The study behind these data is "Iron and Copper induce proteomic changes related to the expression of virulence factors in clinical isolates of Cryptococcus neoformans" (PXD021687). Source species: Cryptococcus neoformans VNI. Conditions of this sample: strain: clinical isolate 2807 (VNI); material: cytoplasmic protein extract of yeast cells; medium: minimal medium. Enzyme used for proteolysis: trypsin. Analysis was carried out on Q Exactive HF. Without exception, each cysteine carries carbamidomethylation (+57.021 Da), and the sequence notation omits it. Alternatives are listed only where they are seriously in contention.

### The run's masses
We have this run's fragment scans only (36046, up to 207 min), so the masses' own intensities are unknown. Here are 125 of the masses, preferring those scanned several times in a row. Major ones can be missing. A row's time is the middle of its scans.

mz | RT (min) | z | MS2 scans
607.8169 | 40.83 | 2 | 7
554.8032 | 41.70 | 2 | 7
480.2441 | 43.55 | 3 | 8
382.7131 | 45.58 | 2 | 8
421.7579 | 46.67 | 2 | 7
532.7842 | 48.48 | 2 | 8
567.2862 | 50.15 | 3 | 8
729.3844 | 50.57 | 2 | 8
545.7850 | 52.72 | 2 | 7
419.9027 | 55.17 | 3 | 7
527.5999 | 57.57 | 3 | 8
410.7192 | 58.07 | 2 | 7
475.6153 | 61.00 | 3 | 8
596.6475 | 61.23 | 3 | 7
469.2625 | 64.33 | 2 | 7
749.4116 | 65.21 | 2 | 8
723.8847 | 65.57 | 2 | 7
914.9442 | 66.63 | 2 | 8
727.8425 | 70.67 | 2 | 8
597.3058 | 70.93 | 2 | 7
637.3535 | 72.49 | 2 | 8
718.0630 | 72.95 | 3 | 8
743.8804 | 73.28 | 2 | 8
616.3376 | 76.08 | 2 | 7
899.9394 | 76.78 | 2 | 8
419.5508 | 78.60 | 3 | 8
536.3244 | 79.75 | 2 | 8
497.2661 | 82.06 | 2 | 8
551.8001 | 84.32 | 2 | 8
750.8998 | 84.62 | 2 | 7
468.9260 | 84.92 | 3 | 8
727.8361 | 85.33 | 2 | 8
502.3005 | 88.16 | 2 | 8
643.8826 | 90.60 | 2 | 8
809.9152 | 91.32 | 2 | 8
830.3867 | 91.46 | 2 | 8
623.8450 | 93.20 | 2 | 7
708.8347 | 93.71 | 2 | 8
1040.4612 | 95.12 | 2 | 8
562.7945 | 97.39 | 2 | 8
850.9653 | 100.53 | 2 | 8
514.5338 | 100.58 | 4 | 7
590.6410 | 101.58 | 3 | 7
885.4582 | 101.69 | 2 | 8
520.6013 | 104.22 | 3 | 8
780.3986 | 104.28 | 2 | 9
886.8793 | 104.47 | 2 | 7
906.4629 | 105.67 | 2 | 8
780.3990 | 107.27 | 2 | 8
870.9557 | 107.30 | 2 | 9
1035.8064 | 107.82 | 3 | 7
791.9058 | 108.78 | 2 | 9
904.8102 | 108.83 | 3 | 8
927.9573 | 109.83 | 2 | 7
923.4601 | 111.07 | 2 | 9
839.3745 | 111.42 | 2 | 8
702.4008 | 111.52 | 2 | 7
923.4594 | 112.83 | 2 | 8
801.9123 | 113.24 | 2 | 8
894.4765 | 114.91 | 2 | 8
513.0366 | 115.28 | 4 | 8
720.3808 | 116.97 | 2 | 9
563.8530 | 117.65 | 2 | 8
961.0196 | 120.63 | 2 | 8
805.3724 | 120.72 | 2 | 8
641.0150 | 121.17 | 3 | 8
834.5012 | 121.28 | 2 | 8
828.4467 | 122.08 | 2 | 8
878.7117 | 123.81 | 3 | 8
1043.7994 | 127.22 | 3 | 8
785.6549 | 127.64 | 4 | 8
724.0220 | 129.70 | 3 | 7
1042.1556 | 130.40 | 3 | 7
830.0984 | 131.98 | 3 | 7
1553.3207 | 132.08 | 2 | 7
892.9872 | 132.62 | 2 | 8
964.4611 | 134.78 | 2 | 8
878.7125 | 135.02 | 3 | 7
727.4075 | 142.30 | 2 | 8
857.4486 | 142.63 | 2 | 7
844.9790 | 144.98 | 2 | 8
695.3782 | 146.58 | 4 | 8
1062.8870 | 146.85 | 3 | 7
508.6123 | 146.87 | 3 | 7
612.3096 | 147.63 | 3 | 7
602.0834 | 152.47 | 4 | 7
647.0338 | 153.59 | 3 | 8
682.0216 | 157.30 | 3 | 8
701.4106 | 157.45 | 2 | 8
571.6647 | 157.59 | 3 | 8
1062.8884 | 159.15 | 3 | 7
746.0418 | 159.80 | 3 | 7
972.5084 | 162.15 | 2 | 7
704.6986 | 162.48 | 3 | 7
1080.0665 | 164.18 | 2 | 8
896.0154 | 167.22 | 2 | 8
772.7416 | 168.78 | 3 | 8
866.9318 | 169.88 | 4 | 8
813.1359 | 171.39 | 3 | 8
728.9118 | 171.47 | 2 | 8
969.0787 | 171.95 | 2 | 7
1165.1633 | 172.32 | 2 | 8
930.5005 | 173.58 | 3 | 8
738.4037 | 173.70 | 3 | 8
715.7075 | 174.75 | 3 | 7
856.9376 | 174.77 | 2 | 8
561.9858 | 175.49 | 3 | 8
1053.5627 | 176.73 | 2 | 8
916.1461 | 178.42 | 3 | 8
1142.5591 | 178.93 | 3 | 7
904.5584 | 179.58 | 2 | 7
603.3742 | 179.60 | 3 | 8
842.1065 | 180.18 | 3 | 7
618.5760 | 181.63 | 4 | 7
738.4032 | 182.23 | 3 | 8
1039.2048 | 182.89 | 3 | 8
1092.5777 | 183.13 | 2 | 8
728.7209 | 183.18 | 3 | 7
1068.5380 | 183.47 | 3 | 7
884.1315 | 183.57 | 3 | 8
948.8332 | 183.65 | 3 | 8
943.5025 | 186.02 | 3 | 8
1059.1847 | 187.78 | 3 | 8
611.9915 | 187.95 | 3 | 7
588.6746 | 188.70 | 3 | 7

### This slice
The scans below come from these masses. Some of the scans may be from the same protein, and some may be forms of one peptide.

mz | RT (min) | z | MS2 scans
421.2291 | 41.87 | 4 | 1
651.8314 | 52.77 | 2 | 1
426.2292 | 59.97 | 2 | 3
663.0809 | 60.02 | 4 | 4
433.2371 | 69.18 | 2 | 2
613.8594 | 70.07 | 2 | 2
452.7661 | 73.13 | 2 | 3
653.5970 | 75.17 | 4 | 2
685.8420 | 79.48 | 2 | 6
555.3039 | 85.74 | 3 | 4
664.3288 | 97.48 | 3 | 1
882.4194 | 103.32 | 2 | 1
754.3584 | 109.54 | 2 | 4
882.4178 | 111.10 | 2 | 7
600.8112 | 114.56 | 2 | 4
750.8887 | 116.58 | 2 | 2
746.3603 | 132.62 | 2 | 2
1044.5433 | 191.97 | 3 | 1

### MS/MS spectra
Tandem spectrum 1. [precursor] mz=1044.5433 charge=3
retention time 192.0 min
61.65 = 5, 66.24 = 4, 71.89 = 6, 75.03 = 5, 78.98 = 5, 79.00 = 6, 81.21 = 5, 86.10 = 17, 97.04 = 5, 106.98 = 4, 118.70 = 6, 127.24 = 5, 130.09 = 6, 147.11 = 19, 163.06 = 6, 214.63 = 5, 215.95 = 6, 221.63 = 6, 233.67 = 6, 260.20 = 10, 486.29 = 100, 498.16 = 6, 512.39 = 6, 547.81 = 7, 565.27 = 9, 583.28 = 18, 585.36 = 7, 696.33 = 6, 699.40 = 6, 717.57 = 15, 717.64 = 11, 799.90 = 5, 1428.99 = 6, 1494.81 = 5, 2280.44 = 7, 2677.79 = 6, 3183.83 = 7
Annotated peaks: {"y9++": 486.29, "y1": 147.11, "imm(L/I)": 86.10, "y2": 260.20, "y1-NH3": 130.09}
Best match: [Gln->pyro-Glu]-QSVDWWGEVVQLHLNGEVTIKLANGDLK, 60%

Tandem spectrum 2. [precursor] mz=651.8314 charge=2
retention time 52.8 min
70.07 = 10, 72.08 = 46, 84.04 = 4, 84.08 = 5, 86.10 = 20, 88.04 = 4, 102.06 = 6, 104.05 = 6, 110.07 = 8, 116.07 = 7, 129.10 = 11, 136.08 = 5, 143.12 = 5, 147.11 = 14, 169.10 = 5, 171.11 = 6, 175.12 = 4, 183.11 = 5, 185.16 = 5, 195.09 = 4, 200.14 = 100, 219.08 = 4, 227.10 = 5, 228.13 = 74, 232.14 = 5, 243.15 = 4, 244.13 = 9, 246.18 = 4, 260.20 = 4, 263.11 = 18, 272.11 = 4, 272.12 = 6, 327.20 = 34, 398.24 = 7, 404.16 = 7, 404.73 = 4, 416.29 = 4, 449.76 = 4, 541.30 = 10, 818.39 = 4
Annotated peaks: {"a2": 200.14, "b2": 228.13, "imm(V)": 72.08, "b3": 327.20, "imm(L/I)": 86.10, "y1": 147.11, "y1-H2O": 129.10, "b4": 398.24, "internal VA": 171.11, "internal DGV": 272.12, "internal VA-CO": 143.12, "imm(K-NH3)": 84.08, "y4": 416.29, "imm(D)": 88.04, "y2": 260.20, "y8": 818.39}
Best match: NIVASGDDDGVIK, 99%

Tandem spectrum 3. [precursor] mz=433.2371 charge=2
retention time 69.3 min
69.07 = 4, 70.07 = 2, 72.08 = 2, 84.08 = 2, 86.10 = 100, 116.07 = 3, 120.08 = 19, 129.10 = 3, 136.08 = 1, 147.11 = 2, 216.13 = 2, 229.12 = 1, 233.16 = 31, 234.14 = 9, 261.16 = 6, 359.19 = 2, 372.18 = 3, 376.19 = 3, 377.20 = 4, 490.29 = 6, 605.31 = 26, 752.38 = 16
Annotated peaks: {"imm(L/I)": 86.10, "a2": 233.16, "y5": 605.31, "imm(F)": 120.08, "y6": 752.38, "y2": 234.14, "b2": 261.16, "y4": 490.29, "y3": 377.20, "b3": 376.19, "y1-H2O": 129.10, "internal DLE[Methyl]": 372.18, "y3-H2O": 359.19, "y1": 147.11, "y2-H2O": 216.13, "imm(K-NH3)": 84.08, "internal DL": 229.12}
Best match: IFDLE[Methyl]SK, 90%

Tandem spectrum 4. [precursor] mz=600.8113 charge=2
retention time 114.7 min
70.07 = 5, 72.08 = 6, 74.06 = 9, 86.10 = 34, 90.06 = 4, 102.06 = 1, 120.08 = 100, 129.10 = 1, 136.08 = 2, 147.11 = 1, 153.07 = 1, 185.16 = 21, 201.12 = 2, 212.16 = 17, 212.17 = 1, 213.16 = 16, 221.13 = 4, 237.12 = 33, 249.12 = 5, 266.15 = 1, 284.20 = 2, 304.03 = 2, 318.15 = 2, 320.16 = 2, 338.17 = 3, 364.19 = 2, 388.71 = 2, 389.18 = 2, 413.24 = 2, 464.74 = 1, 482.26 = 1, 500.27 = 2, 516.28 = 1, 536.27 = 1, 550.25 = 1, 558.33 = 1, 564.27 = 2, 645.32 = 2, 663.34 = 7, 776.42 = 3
Annotated peaks: {"imm(F)": 120.08, "imm(L/I)": 86.10, "y2": 237.12, "a2": 185.16, "b2": 213.16, "imm(T)": 74.06, "b6": 663.34, "imm(V)": 72.08, "internal TF": 249.12, "internal TF-CO": 221.13, "y1": 90.06, "y3": 338.17, "b7": 776.42, "b4": 413.24, "internal SYL": 364.19, "imm(Y)": 136.08, "b6-H2O": 645.32, "b3": 284.20, "internal LS": 201.12, "b5": 500.27, "y3-H2O": 320.16, "b5-H2O": 482.26, "imm(E)": 102.06}
Best match: IVAESYLSTFA, 99%

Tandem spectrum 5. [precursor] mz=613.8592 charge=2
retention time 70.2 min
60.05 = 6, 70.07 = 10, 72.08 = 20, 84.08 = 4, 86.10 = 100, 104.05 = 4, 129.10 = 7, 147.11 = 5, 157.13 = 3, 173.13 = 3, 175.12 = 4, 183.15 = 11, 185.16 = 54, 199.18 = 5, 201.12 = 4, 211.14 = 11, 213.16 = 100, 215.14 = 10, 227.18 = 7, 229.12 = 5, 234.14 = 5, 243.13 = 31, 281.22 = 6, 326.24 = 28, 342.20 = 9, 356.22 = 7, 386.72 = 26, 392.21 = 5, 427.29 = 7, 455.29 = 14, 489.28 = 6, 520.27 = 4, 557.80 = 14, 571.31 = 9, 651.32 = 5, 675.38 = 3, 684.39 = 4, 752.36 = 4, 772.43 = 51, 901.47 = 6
Annotated peaks: {"imm(L/I)": 86.10, "b2": 213.16, "a2": 185.16, "y7": 772.43, "internal IE": 243.13, "b3": 326.24, "y7++": 386.72, "imm(V)": 72.08, "b4": 455.29, "internal IE-CO": 215.14, "imm(P)": 70.07, "internal LIE": 356.22, "internal LI": 227.18, "a4": 427.29, "imm(S)": 60.05, "y8": 901.47, "y4": 489.28, "internal LI-CO": 199.18, "y1": 175.12, "internal SI": 201.12, "internal SI-CO": 173.13, "y6": 675.38}
Best match: VLIEPSVNSIR, 99%
Likely co-fragmented peptide: KVDEVISSLDTMQSASK, charge 3, m/z 613.31; its peaks: y1 147.11, y2 234.14, y4 392.21, y5 520.27, b5 571.31, y6 651.32, b6 684.39, y7 752.36

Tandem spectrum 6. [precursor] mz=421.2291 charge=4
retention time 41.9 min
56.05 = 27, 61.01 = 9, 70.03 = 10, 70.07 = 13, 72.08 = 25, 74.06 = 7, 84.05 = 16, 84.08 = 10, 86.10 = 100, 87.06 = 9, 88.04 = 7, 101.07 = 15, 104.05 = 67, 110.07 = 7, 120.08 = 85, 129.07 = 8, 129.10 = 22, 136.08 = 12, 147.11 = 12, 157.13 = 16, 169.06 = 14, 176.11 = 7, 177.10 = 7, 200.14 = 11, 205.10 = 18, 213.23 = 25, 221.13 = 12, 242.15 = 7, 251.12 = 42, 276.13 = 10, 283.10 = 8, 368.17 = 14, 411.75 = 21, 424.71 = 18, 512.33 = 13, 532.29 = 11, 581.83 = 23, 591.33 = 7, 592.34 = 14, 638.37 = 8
Annotated peaks: {"imm(L/I)": 86.10, "imm(F)": 120.08, "imm(M)": 104.05, "a2": 251.12, "imm(V)": 72.08, "y10++": 581.83, "y1-H2O": 129.10, "internal FG": 205.10, "imm(Q-NH3)": 84.05, "imm(Q)": 101.07, "imm(P)": 70.07, "y1": 147.11, "y2-H2O": 200.14, "y9++": 532.29, "imm(K-NH3)": 84.08, "internal FGA": 276.13, "imm(N)": 87.06, "internal GA": 129.07, "y11++": 638.37, "y1++": 74.06, "imm(H)": 110.07, "internal GAI": 242.15, "internal FG-CO": 177.10}
Best match: MFGAIVNRPNHVQAK, 90%

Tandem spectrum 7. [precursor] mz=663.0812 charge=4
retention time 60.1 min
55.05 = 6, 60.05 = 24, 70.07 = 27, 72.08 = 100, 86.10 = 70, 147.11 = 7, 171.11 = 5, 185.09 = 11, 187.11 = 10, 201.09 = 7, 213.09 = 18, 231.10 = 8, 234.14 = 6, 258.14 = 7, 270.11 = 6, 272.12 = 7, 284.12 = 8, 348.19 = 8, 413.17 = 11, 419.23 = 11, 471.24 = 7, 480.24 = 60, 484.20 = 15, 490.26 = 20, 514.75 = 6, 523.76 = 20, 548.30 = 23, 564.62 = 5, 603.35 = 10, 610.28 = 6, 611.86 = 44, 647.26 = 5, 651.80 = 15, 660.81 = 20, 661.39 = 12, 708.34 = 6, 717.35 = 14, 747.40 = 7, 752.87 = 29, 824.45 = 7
Annotated peaks: {"imm(V)": 72.08, "imm(L/I)": 86.10, "y11++": 480.24, "b14++": 752.87, "imm(P)": 70.07, "imm(S)": 60.05, "y6": 490.26, "y12++": 523.76, "b12++": 660.81, "internal PD": 213.09, "b12-H2O++": 651.80, "b13++": 717.35, "b2-H2O": 185.09, "y5": 419.23, "y2-NH3": 187.11, "y7": 603.35, "y4": 348.19, "y11-H2O++": 471.24, "y9": 747.40, "internal AVS": 258.14, "y1": 147.11, "internal PDG": 270.11, "b11++": 610.28, "b13-H2O++": 708.34, "y12-H2O++": 514.75, "internal AV": 171.11}
Best match: TTHHGHTGYLNTLAVSPDGSLAASGGK, 90%

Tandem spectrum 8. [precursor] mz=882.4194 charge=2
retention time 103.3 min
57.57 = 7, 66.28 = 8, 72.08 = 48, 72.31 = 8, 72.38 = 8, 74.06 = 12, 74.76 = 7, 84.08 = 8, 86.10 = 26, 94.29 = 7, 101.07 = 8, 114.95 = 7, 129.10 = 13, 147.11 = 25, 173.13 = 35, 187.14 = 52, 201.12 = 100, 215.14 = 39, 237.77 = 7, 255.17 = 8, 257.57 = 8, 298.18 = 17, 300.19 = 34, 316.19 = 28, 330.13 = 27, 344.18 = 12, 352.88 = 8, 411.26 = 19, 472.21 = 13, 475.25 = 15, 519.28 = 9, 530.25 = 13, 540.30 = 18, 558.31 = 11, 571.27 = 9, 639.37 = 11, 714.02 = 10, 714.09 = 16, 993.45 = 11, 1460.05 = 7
Annotated peaks: {"b2": 201.12, "imm(V)": 72.08, "a2": 173.13, "b3": 300.19, "internal VDD": 330.13, "imm(L/I)": 86.10, "y1": 147.11, "y1-H2O": 129.10, "internal DDLQ": 472.21, "b5": 530.25, "y9": 993.45, "y5": 519.28, "imm(K-NH3)": 84.08, "imm(Q)": 101.07}
Best match: SLVDDLQPDFDGLSDK, 90%

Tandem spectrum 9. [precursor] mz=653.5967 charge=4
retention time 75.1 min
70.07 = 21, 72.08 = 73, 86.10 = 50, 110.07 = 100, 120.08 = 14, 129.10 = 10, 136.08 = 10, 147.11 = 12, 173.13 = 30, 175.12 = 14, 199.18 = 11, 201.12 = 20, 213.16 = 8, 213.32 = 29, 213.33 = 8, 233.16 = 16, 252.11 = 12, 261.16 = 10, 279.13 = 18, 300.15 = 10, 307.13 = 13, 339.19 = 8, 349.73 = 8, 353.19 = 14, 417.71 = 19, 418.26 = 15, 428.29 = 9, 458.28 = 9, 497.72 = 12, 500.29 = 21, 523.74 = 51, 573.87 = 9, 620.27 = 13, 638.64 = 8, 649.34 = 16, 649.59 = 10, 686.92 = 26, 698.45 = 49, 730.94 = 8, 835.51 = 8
Annotated peaks: {"imm(H)": 110.07, "imm(V)": 72.08, "imm(L/I)": 86.10, "y6": 698.45, "internal IS-CO": 173.13, "y12++": 686.92, "imm(P)": 70.07, "internal IS": 201.12, "b7++": 417.71, "precursor-NH3++++": 649.34, "y7++": 418.26, "b6++": 353.19, "y1": 175.12, "b11++": 620.27, "b8++": 497.72, "b2": 252.11, "precursor-NH3++++ isotope": 649.59, "y12+++": 458.28, "y10++": 573.87, "b17+++": 638.64, "y6++": 349.73, "y7": 835.51, "internal VL": 213.16}
Best match: HNKPEVECGTSPEVVLHPLIISR, 90%

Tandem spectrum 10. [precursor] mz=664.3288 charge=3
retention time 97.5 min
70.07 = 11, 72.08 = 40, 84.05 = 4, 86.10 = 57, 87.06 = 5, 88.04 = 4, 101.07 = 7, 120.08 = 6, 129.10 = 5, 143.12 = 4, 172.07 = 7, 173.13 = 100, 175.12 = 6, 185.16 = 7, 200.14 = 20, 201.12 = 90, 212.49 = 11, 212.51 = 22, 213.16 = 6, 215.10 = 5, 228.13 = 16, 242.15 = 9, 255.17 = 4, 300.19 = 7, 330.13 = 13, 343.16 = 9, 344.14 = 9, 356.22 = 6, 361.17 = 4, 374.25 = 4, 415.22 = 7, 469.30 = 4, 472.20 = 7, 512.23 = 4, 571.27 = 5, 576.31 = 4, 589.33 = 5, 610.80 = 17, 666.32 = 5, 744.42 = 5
Relative to scan 8, this peptide measures about 227.14 Da heavier. Shared peaks include that scan's b2 and b3. Moved by the same mass: that scan's y1 to 374.25 (y3 here).
Annotated peaks: {"a2": 173.13, "b2": 201.12, "imm(L/I)": 86.10, "imm(V)": 72.08, "internal KA": 200.14, "y11++": 610.80, "internal VDD": 330.13, "imm(P)": 70.07, "internal LQ": 242.15, "internal DDL": 344.14, "imm(Q)": 101.07, "internal LV-CO": 185.16, "b4": 415.22, "b3": 300.19, "internal DDLQ": 472.20, "imm(F)": 120.08, "y1": 175.12, "internal LV": 213.16, "y12-NH3++": 666.32, "internal VD": 215.10, "imm(Q-NH3)": 84.05, "y3": 374.25, "b5-H2O": 512.23, "y5": 576.31, "imm(D)": 88.04}
Best match: SLVDDLQPDFDGLSDKAR, 90%

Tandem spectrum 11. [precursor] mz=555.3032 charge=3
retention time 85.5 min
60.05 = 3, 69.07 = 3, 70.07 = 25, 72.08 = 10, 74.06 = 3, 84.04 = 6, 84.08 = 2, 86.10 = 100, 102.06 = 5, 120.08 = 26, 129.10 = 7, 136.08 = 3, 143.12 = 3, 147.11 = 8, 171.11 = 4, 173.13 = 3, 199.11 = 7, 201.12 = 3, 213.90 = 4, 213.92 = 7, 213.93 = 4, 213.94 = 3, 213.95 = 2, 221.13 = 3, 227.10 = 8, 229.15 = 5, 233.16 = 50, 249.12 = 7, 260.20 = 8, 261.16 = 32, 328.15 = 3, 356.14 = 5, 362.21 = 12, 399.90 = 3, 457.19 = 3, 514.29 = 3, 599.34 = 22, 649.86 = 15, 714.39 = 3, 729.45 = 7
Annotated peaks: no assignments
Best match: unidentified

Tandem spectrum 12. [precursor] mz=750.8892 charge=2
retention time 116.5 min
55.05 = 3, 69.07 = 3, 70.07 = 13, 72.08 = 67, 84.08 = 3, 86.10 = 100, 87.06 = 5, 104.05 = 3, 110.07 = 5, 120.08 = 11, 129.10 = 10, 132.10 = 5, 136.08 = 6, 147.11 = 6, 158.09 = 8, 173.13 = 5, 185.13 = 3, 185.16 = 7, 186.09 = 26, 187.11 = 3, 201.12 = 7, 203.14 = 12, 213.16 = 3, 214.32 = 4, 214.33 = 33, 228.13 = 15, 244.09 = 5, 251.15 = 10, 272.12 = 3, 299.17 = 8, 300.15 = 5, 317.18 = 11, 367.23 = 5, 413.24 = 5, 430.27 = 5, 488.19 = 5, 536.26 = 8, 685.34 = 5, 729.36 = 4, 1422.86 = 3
Annotated peaks: {"imm(L/I)": 86.10, "imm(V)": 72.08, "internal NA": 186.09, "internal IN": 228.13, "y2": 203.14, "y3": 317.18, "b2": 251.15, "y3-H2O": 299.17, "internal NA-CO": 158.09, "b10++": 536.26, "internal SL": 201.12, "internal VI-CO": 185.16, "imm(Y)": 136.08, "y4": 430.27, "y4-NH3": 413.24, "imm(H)": 110.07, "b13++": 685.34, "y1": 132.10, "internal SL-CO": 173.13, "imm(N)": 87.06, "y3-NH3": 300.15, "internal DAG": 244.09, "b6": 729.36, "internal VI": 213.16, "y2-H2O": 185.13, "internal GDV": 272.12}
Best match: HLYSLDAGDVINAL, 90%

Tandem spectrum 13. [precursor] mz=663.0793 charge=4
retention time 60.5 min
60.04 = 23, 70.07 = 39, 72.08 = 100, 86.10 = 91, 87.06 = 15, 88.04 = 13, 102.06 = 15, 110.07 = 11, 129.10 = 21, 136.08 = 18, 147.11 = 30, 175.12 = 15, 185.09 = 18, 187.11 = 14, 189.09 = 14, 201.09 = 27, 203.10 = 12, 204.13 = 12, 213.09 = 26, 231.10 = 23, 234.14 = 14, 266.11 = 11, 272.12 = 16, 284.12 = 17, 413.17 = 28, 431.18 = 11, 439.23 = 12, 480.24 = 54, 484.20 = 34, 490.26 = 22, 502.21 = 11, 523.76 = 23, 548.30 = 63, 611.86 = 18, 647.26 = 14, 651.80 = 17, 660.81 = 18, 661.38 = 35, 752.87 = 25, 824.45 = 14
The same precursor as scan 7 and at about the same time. Shared peaks include that scan's b12++, b14++, y1, y6, y11++ and y12++.
Annotated peaks: {"imm(V)": 72.08, "imm(L/I)": 86.10, "y11++": 480.24, "imm(P)": 70.07, "y1": 147.11, "internal PD": 213.09, "b14++": 752.87, "imm(S)": 60.04, "y12++": 523.76, "y6": 490.26, "y1-H2O": 129.10, "b2-H2O": 185.09, "b12++": 660.81, "imm(Y)": 136.08, "b12-H2O++": 651.80, "imm(N)": 87.06, "y2-NH3": 187.11, "imm(D)": 88.04, "b2": 203.10, "y2": 204.13, "imm(H)": 110.07}
Best match: TTHHGHTGYLNTLAVSPDGSLAASGGK, 90%

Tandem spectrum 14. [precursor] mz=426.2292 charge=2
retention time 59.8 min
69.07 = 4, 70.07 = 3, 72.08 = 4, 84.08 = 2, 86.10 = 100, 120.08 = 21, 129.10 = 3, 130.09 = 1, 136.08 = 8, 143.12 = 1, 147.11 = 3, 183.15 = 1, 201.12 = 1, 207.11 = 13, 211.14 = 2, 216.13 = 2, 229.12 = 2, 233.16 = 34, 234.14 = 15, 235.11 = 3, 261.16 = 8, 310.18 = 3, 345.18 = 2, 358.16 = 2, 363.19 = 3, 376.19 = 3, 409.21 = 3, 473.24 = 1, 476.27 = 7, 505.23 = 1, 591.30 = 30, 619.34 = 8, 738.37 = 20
Compared with scan 3, the neutral mass is about 14.02 Da lighter. Recurring here: scan 3's b2, b3, y1 and y2. Moved by the same mass: scan 3's y3 to 363.19, y4 to 476.27, y5 to 591.30, y6 to 738.37.
Annotated peaks: {"imm(L/I)": 86.10, "a2": 233.16, "y5": 591.30, "imm(F)": 120.08, "y6": 738.37, "y2": 234.14, "b2": 261.16, "y4": 476.27, "y3": 363.19, "b3": 376.19, "y1-H2O": 129.10, "y1": 147.11, "y3-H2O": 345.18, "y2-H2O": 216.13, "imm(K-NH3)": 84.08, "internal DL": 229.12, "internal DLE": 358.16, "internal DL-CO": 201.12, "internal FDLE": 505.23, "y1-NH3": 130.09}
Best match: IFDLESK, 99%

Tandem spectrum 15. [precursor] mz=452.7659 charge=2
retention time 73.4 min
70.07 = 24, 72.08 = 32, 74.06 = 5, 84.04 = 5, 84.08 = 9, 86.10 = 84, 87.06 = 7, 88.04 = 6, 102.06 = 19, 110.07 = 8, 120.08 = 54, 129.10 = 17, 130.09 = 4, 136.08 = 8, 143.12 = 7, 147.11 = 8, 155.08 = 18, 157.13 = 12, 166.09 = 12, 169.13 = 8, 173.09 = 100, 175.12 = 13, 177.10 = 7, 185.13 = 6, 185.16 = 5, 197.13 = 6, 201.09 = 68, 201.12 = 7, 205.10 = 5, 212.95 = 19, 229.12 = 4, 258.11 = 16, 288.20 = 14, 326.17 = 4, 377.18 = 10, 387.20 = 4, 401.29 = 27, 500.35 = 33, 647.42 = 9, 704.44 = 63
Annotated peaks: {"a2": 173.09, "imm(L/I)": 86.10, "b2": 201.09, "y6": 704.44, "imm(F)": 120.08, "y4": 500.35, "imm(V)": 72.08, "y3": 401.29, "imm(E)": 102.06, "b3": 258.11, "y2": 288.20, "y1": 175.12, "y5": 647.42, "internal GF-CO": 177.10, "imm(E-H2O)": 84.04, "internal GF": 205.10}
Best match: AEGFVILR, 99%

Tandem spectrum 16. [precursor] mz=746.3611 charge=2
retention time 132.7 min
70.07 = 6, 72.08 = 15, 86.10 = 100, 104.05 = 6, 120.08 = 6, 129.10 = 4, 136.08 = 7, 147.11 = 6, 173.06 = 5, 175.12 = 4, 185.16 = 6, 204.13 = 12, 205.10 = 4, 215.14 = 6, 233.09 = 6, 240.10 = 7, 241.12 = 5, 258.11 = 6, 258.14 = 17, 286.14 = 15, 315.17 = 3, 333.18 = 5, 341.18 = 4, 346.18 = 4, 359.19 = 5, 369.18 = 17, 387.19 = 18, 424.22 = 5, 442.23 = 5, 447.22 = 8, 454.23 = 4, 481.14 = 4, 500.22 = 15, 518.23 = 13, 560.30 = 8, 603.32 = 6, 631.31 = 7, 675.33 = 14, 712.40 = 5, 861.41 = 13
Annotated peaks: {"imm(L/I)": 86.10, "b4": 387.19, "a3": 258.14, "b4-H2O": 369.18, "b3": 286.14, "b5-H2O": 500.22, "y6": 675.33, "b5": 518.23, "y7": 861.41, "y2": 204.13, "y5": 560.30, "y4": 447.22, "b6": 631.31, "internal TM": 233.09, "imm(M)": 104.05, "y1": 147.11, "a6": 603.32, "internal IT": 215.14, "a4": 359.19, "y3": 333.18, "b2": 173.06, "internal ITM": 346.18, "y1-H2O": 129.10, "internal TM-CO": 205.10, "y3-H2O": 315.17}
Best match: DGITMLWDLNEGK, 99%

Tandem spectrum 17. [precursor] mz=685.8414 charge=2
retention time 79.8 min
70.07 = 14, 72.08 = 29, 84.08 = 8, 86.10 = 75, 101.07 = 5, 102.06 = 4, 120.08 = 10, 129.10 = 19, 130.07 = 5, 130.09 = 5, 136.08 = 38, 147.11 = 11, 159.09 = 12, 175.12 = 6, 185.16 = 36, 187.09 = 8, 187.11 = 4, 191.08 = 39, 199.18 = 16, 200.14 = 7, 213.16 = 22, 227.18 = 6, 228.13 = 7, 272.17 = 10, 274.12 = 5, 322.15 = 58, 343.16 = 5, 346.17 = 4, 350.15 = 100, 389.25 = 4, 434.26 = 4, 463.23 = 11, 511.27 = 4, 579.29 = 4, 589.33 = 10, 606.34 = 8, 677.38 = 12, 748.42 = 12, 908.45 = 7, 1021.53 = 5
Annotated peaks: {"b2": 350.15, "imm(L/I)": 86.10, "a2": 322.15, "imm(Y)": 136.08, "y1-H2O": 129.10, "y8": 748.42, "y7": 677.38, "imm(W)": 159.09, "y1": 147.11, "b3": 463.23, "imm(K-NH3)": 84.08, "y6": 606.34, "y9": 908.45, "internal LC": 274.12, "y10": 1021.53, "y1-NH3": 130.09, "y4": 434.26, "y10++": 511.27}
Best match: YWLCAATASSIK, 99%

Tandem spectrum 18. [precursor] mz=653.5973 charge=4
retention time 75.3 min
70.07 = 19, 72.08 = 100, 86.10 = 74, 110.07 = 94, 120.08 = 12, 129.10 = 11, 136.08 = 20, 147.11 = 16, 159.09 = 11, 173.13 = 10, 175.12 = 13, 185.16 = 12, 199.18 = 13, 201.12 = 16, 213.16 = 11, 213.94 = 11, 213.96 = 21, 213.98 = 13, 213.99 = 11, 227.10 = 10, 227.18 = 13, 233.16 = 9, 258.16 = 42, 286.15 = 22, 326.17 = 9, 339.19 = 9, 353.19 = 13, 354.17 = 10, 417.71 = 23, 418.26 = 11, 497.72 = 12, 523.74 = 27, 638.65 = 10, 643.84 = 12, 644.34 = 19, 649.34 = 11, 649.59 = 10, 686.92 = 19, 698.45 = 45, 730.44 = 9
Same precursor as scan 9 and at about the same time. Recurring here: scan 9's b6++, b7++, b8++, b17+++, y1, y6, y7++ and y12++.
Annotated peaks: {"imm(V)": 72.08, "imm(H)": 110.07, "imm(L/I)": 86.10, "y6": 698.45, "b7++": 417.71, "y12++": 686.92, "imm(P)": 70.07, "internal IS": 201.12, "b6++": 353.19, "y1": 175.12, "internal LI": 227.18, "internal LI-CO": 199.18, "b8++": 497.72, "internal VL-CO": 185.16, "precursor-NH3++++": 649.34, "y7++": 418.26, "internal VL": 213.16, "internal IS-CO": 173.13, "precursor-NH3++++ isotope": 649.59, "b17+++": 638.65, "internal PE": 227.10, "internal PEV": 326.17, "y13++": 730.44}
Best match: HNKPEVECGTSPEVVLHPLIISR, 90%

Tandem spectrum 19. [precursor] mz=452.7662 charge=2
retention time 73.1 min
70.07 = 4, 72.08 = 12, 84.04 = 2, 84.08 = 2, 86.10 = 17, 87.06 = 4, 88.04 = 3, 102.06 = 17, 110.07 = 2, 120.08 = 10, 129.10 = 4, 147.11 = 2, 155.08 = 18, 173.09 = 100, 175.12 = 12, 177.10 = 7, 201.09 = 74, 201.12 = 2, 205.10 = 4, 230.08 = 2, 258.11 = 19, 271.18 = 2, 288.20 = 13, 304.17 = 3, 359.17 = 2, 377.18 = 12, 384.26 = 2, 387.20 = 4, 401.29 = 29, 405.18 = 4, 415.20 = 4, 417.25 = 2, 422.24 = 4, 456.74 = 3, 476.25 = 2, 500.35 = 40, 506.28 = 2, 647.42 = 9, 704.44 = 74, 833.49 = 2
Same precursor as scan 15 and at about the same time. The peaks in common include scan 15's b2, b3, y1, y2, y3, y4, y5 and y6.
Annotated peaks: {"a2": 173.09, "b2": 201.09, "y6": 704.44, "y4": 500.35, "y3": 401.29, "b3": 258.11, "imm(E)": 102.06, "imm(L/I)": 86.10, "y2": 288.20, "imm(V)": 72.08, "y1": 175.12, "a4": 377.18, "imm(F)": 120.08, "y5": 647.42, "internal GF-CO": 177.10, "b4": 405.18, "internal GF": 205.10, "internal GFV": 304.17, "y7++": 417.25, "imm(E-H2O)": 84.04, "y7": 833.49, "y2-NH3": 271.18, "y3-NH3": 384.26}
Best match: AEGFVILR, 99%

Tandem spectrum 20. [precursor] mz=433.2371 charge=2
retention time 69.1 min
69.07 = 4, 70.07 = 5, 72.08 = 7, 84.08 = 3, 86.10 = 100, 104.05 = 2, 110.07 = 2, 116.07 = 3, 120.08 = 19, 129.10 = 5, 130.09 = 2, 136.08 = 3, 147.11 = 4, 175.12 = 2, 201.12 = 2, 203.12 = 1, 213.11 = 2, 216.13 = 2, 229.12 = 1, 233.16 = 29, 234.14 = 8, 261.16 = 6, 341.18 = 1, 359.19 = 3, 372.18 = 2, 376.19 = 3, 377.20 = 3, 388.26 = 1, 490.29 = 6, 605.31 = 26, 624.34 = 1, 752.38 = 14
Same precursor as scan 3 and at about the same time. Recurring here: that scan's b2, b3, y1, y2, y3, y4, y5 and y6.
Annotated peaks: {"imm(L/I)": 86.10, "a2": 233.16, "y5": 605.31, "imm(F)": 120.08, "y6": 752.38, "y2": 234.14, "y4": 490.29, "b2": 261.16, "y1-H2O": 129.10, "y1": 147.11, "y3": 377.20, "b3": 376.19, "y3-H2O": 359.19, "imm(K-NH3)": 84.08, "internal DLE[Methyl]": 372.18, "y1-NH3": 130.09, "internal DL-CO": 201.12, "y2-H2O": 216.13, "internal DL": 229.12}
Best match: IFDLE[Methyl]SK, 90%

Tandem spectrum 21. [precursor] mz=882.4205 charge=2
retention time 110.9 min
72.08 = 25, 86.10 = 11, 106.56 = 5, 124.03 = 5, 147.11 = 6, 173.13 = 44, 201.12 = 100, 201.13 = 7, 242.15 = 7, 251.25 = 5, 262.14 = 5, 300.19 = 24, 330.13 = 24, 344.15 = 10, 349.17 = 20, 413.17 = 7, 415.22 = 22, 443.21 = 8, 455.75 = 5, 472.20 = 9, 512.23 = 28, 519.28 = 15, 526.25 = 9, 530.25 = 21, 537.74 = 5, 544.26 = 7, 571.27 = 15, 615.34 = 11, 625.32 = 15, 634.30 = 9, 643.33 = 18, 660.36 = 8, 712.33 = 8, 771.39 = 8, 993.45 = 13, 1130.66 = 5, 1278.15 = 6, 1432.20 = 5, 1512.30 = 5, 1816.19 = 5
The same precursor as scan 8, but 8 min later. Shared peaks include that scan's b2, b3, b5, y1, y5 and y9.
Annotated peaks: {"b2": 201.12, "a2": 173.13, "b5-H2O": 512.23, "imm(V)": 72.08, "b3": 300.19, "internal VDD": 330.13, "b4": 415.22, "b5": 530.25, "y3": 349.17, "b6": 643.33, "y5": 519.28, "b6-H2O": 625.32, "y9": 993.45, "a6": 615.34, "imm(L/I)": 86.10, "internal DDL": 344.15, "y6": 634.30, "internal DDLQ": 472.20, "b7": 771.39, "internal LVDD": 443.21, "internal LQ": 242.15, "y1": 147.11, "y2": 262.14}
Best match: SLVDDLQPDFDGLSDK, 99%

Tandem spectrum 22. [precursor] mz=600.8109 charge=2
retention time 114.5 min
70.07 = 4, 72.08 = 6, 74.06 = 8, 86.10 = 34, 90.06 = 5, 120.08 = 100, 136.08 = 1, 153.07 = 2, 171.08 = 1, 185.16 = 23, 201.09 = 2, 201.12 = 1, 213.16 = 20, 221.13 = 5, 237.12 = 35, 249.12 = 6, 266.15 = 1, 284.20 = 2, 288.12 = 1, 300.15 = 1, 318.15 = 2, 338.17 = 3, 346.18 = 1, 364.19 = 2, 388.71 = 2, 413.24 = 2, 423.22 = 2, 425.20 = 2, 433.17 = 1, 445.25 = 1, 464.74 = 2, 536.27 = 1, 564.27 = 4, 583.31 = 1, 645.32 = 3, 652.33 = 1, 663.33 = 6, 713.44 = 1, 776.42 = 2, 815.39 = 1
Same precursor as scan 4 and at about the same time. Shared peaks include scan 4's b2, b3, b4, b6, b7, y1, y2 and y3.
Annotated peaks: {"imm(F)": 120.08, "y2": 237.12, "imm(L/I)": 86.10, "a2": 185.16, "b2": 213.16, "imm(T)": 74.06, "imm(V)": 72.08, "internal TF": 249.12, "b6": 663.33, "internal TF-CO": 221.13, "y1": 90.06, "y3": 338.17, "b6-H2O": 645.32, "b7": 776.42, "b3": 284.20, "b4": 413.24, "internal SYL": 364.19, "y4": 425.20, "internal AE": 201.09, "imm(Y)": 136.08, "internal LS": 201.12, "internal SYL-H2O": 346.18, "internal AES": 288.12, "internal VAE": 300.15}
Best match: IVAESYLSTFA, 99%

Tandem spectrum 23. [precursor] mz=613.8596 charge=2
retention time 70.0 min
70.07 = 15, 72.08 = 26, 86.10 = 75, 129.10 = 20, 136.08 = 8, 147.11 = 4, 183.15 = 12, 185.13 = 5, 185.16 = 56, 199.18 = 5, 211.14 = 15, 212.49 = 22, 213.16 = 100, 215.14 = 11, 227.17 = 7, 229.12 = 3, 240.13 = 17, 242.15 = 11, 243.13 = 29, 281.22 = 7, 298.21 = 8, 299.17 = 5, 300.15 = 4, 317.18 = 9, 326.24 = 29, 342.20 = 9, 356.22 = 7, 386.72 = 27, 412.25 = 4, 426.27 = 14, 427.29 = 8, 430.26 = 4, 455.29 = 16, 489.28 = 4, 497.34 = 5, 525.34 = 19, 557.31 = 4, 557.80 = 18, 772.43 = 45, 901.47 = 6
Same precursor as scan 5 and at about the same time. Shared peaks include that scan's b2, b3, b4, y4, y7, y7++ and y8.
Annotated peaks: {"b2": 213.16, "imm(L/I)": 86.10, "a2": 185.16, "y7": 772.43, "internal IE": 243.13, "b3": 326.24, "y7++": 386.72, "imm(V)": 72.08, "b4": 455.29, "imm(P)": 70.07, "internal IE-CO": 215.14, "a4": 427.29, "internal LI": 227.17, "internal LIE": 356.22, "y8": 901.47, "internal LI-CO": 199.18, "y4": 489.28}
Best match: VLIEPSVNSIR, 90%

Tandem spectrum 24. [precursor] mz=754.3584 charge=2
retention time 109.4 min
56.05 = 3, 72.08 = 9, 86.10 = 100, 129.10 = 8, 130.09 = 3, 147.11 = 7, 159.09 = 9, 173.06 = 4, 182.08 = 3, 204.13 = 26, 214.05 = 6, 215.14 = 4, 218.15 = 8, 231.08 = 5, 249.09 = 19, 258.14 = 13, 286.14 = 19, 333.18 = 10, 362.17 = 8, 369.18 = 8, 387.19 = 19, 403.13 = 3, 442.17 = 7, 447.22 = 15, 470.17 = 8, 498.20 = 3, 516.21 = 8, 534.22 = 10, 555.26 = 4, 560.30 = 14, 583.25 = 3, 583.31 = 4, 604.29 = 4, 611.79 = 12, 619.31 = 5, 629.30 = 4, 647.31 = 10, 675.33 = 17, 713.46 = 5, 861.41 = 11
Compared with scan 16, the neutral mass is about 15.99 Da heavier. The peaks in common include scan 16's b4, y1, y2, y3, y4, y5, y6 and y7. Shifted by that mass: that scan's b5 to 534.22, b6 to 647.31.
Annotated peaks: {"imm(L/I)": 86.10, "y2": 204.13, "internal TM[Oxidation]": 249.09, "b3": 286.14, "b4": 387.19, "y6": 675.33, "y4": 447.22, "y5": 560.30, "a3": 258.14, "y10++": 611.79, "y7": 861.41, "b5": 534.22, "y3": 333.18, "b6": 647.31, "imm(W)": 159.09, "b5-H2O": 516.21, "internal ITM[Oxidation]": 362.17, "b4-H2O": 369.18, "y1-H2O": 129.10, "y1": 147.11, "internal TM[Oxidation]-H2O": 231.08, "a6": 619.31, "b6-H2O": 629.30, "b6-CH4SO": 583.31, "b2": 173.06, "internal IT": 215.14, "y1-NH3": 130.09}
Best match: DGITM[Oxidation]LWDLNEGK, 99%

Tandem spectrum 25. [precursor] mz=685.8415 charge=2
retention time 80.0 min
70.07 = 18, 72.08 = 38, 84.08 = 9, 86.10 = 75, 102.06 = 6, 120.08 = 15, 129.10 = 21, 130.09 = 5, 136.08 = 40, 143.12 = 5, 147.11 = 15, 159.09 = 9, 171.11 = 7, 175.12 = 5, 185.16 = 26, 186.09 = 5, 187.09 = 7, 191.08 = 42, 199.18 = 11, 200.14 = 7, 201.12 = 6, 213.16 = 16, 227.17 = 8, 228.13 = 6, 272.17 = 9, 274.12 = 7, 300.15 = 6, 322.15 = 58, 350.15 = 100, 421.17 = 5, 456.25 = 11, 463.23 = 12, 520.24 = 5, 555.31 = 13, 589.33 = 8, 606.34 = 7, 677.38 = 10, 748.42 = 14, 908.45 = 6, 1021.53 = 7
The same precursor as scan 17 and at about the same time. The peaks in common include that scan's b2, b3, y1, y6, y7, y8, y9 and y10.
Annotated peaks: {"b2": 350.15, "imm(L/I)": 86.10, "a2": 322.15, "imm(Y)": 136.08, "y1-H2O": 129.10, "y1": 147.11, "y8": 748.42, "b3": 463.23, "y7": 677.38, "imm(K-NH3)": 84.08, "imm(W)": 159.09, "y10": 1021.53, "internal LC": 274.12, "y6": 606.34, "y9": 908.45, "internal SI": 201.12, "y1-NH3": 130.09}
Best match: YWLCAATASSIK, 99%

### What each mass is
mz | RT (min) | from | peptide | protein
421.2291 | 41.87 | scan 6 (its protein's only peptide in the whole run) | MFGAIVNRPNHVQAK | Uncharacterized protein (J9VW88) (rests on one peptide)
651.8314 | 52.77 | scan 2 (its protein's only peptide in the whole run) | NIVASGDDDGVIK | WD repeat-containing protein (T2BP49) (rests on one peptide)
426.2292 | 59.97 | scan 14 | IFDLESK | Guanine nucleotide-binding protein subunit beta-like protein (J9W3X8)
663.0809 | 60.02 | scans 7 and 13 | TTHHGHTGYLNTLAVSPDGSLAASGGK | Guanine nucleotide-binding protein subunit beta-like protein (J9W3X8)
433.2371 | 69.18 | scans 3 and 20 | IFDLE[Methyl]SK | Guanine nucleotide-binding protein subunit beta-like protein (J9W3X8)
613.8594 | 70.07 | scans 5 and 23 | VLIEPSVNSIR | Actin-related protein 2/3 complex subunit 4 (J9VL82)
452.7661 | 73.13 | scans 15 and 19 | AEGFVILR | Actin-related protein 2/3 complex subunit 4 (J9VL82)
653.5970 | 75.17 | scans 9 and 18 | HNKPEVECGTSPEVVLHPLIISR | Actin-related protein 2/3 complex subunit 4 (J9VL82)
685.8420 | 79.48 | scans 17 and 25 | YWLCAATASSIK | Guanine nucleotide-binding protein subunit beta-like protein (J9W3X8)
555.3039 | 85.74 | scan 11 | unassigned | -
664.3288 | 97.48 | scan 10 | SLVDDLQPDFDGLSDKAR | Guanine nucleotide-binding protein subunit beta-like protein (J9W3X8)
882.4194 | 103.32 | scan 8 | SLVDDLQPDFDGLSDK | Guanine nucleotide-binding protein subunit beta-like protein (J9W3X8)
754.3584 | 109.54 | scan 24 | DGITM[Oxidation]LWDLNEGK | Guanine nucleotide-binding protein subunit beta-like protein (J9W3X8)
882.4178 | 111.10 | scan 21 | SLVDDLQPDFDGLSDK | Guanine nucleotide-binding protein subunit beta-like protein (J9W3X8)
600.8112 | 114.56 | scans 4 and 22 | IVAESYLSTFA | Actin-related protein 2/3 complex subunit 4 (J9VL82)
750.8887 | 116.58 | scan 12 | HLYSLDAGDVINAL | Guanine nucleotide-binding protein subunit beta-like protein (J9W3X8)
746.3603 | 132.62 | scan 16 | DGITMLWDLNEGK | Guanine nucleotide-binding protein subunit beta-like protein (J9W3X8)
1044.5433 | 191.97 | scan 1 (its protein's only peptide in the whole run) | [Gln->pyro-Glu]-QSVDWWGEVVQLHLNGEVTIKLANGDLK (uncertain) | Ubiquitin-conjugating enzyme E2 O (J9VWS2), if the peptide is right (rests on one peptide)

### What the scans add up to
- Scans 3, 7, 8, 10, 12, 13, 14, 16, 17, 20, 21, 24 and 25: 7 peptides of Guanine nucleotide-binding protein subunit beta-like protein (CNAG_05465, J9W3X8). These scans cover residues 186-239 and 246-282 of its 314 residues.
- Scans 4, 5, 9, 15, 18, 19, 22 and 23: 4 peptides of Actin-related protein 2/3 complex subunit 4 (CNAG_01147, J9VL82). These scans cover residues 33-55, 61-71, 98-105 and 159-169 of its 169 residues.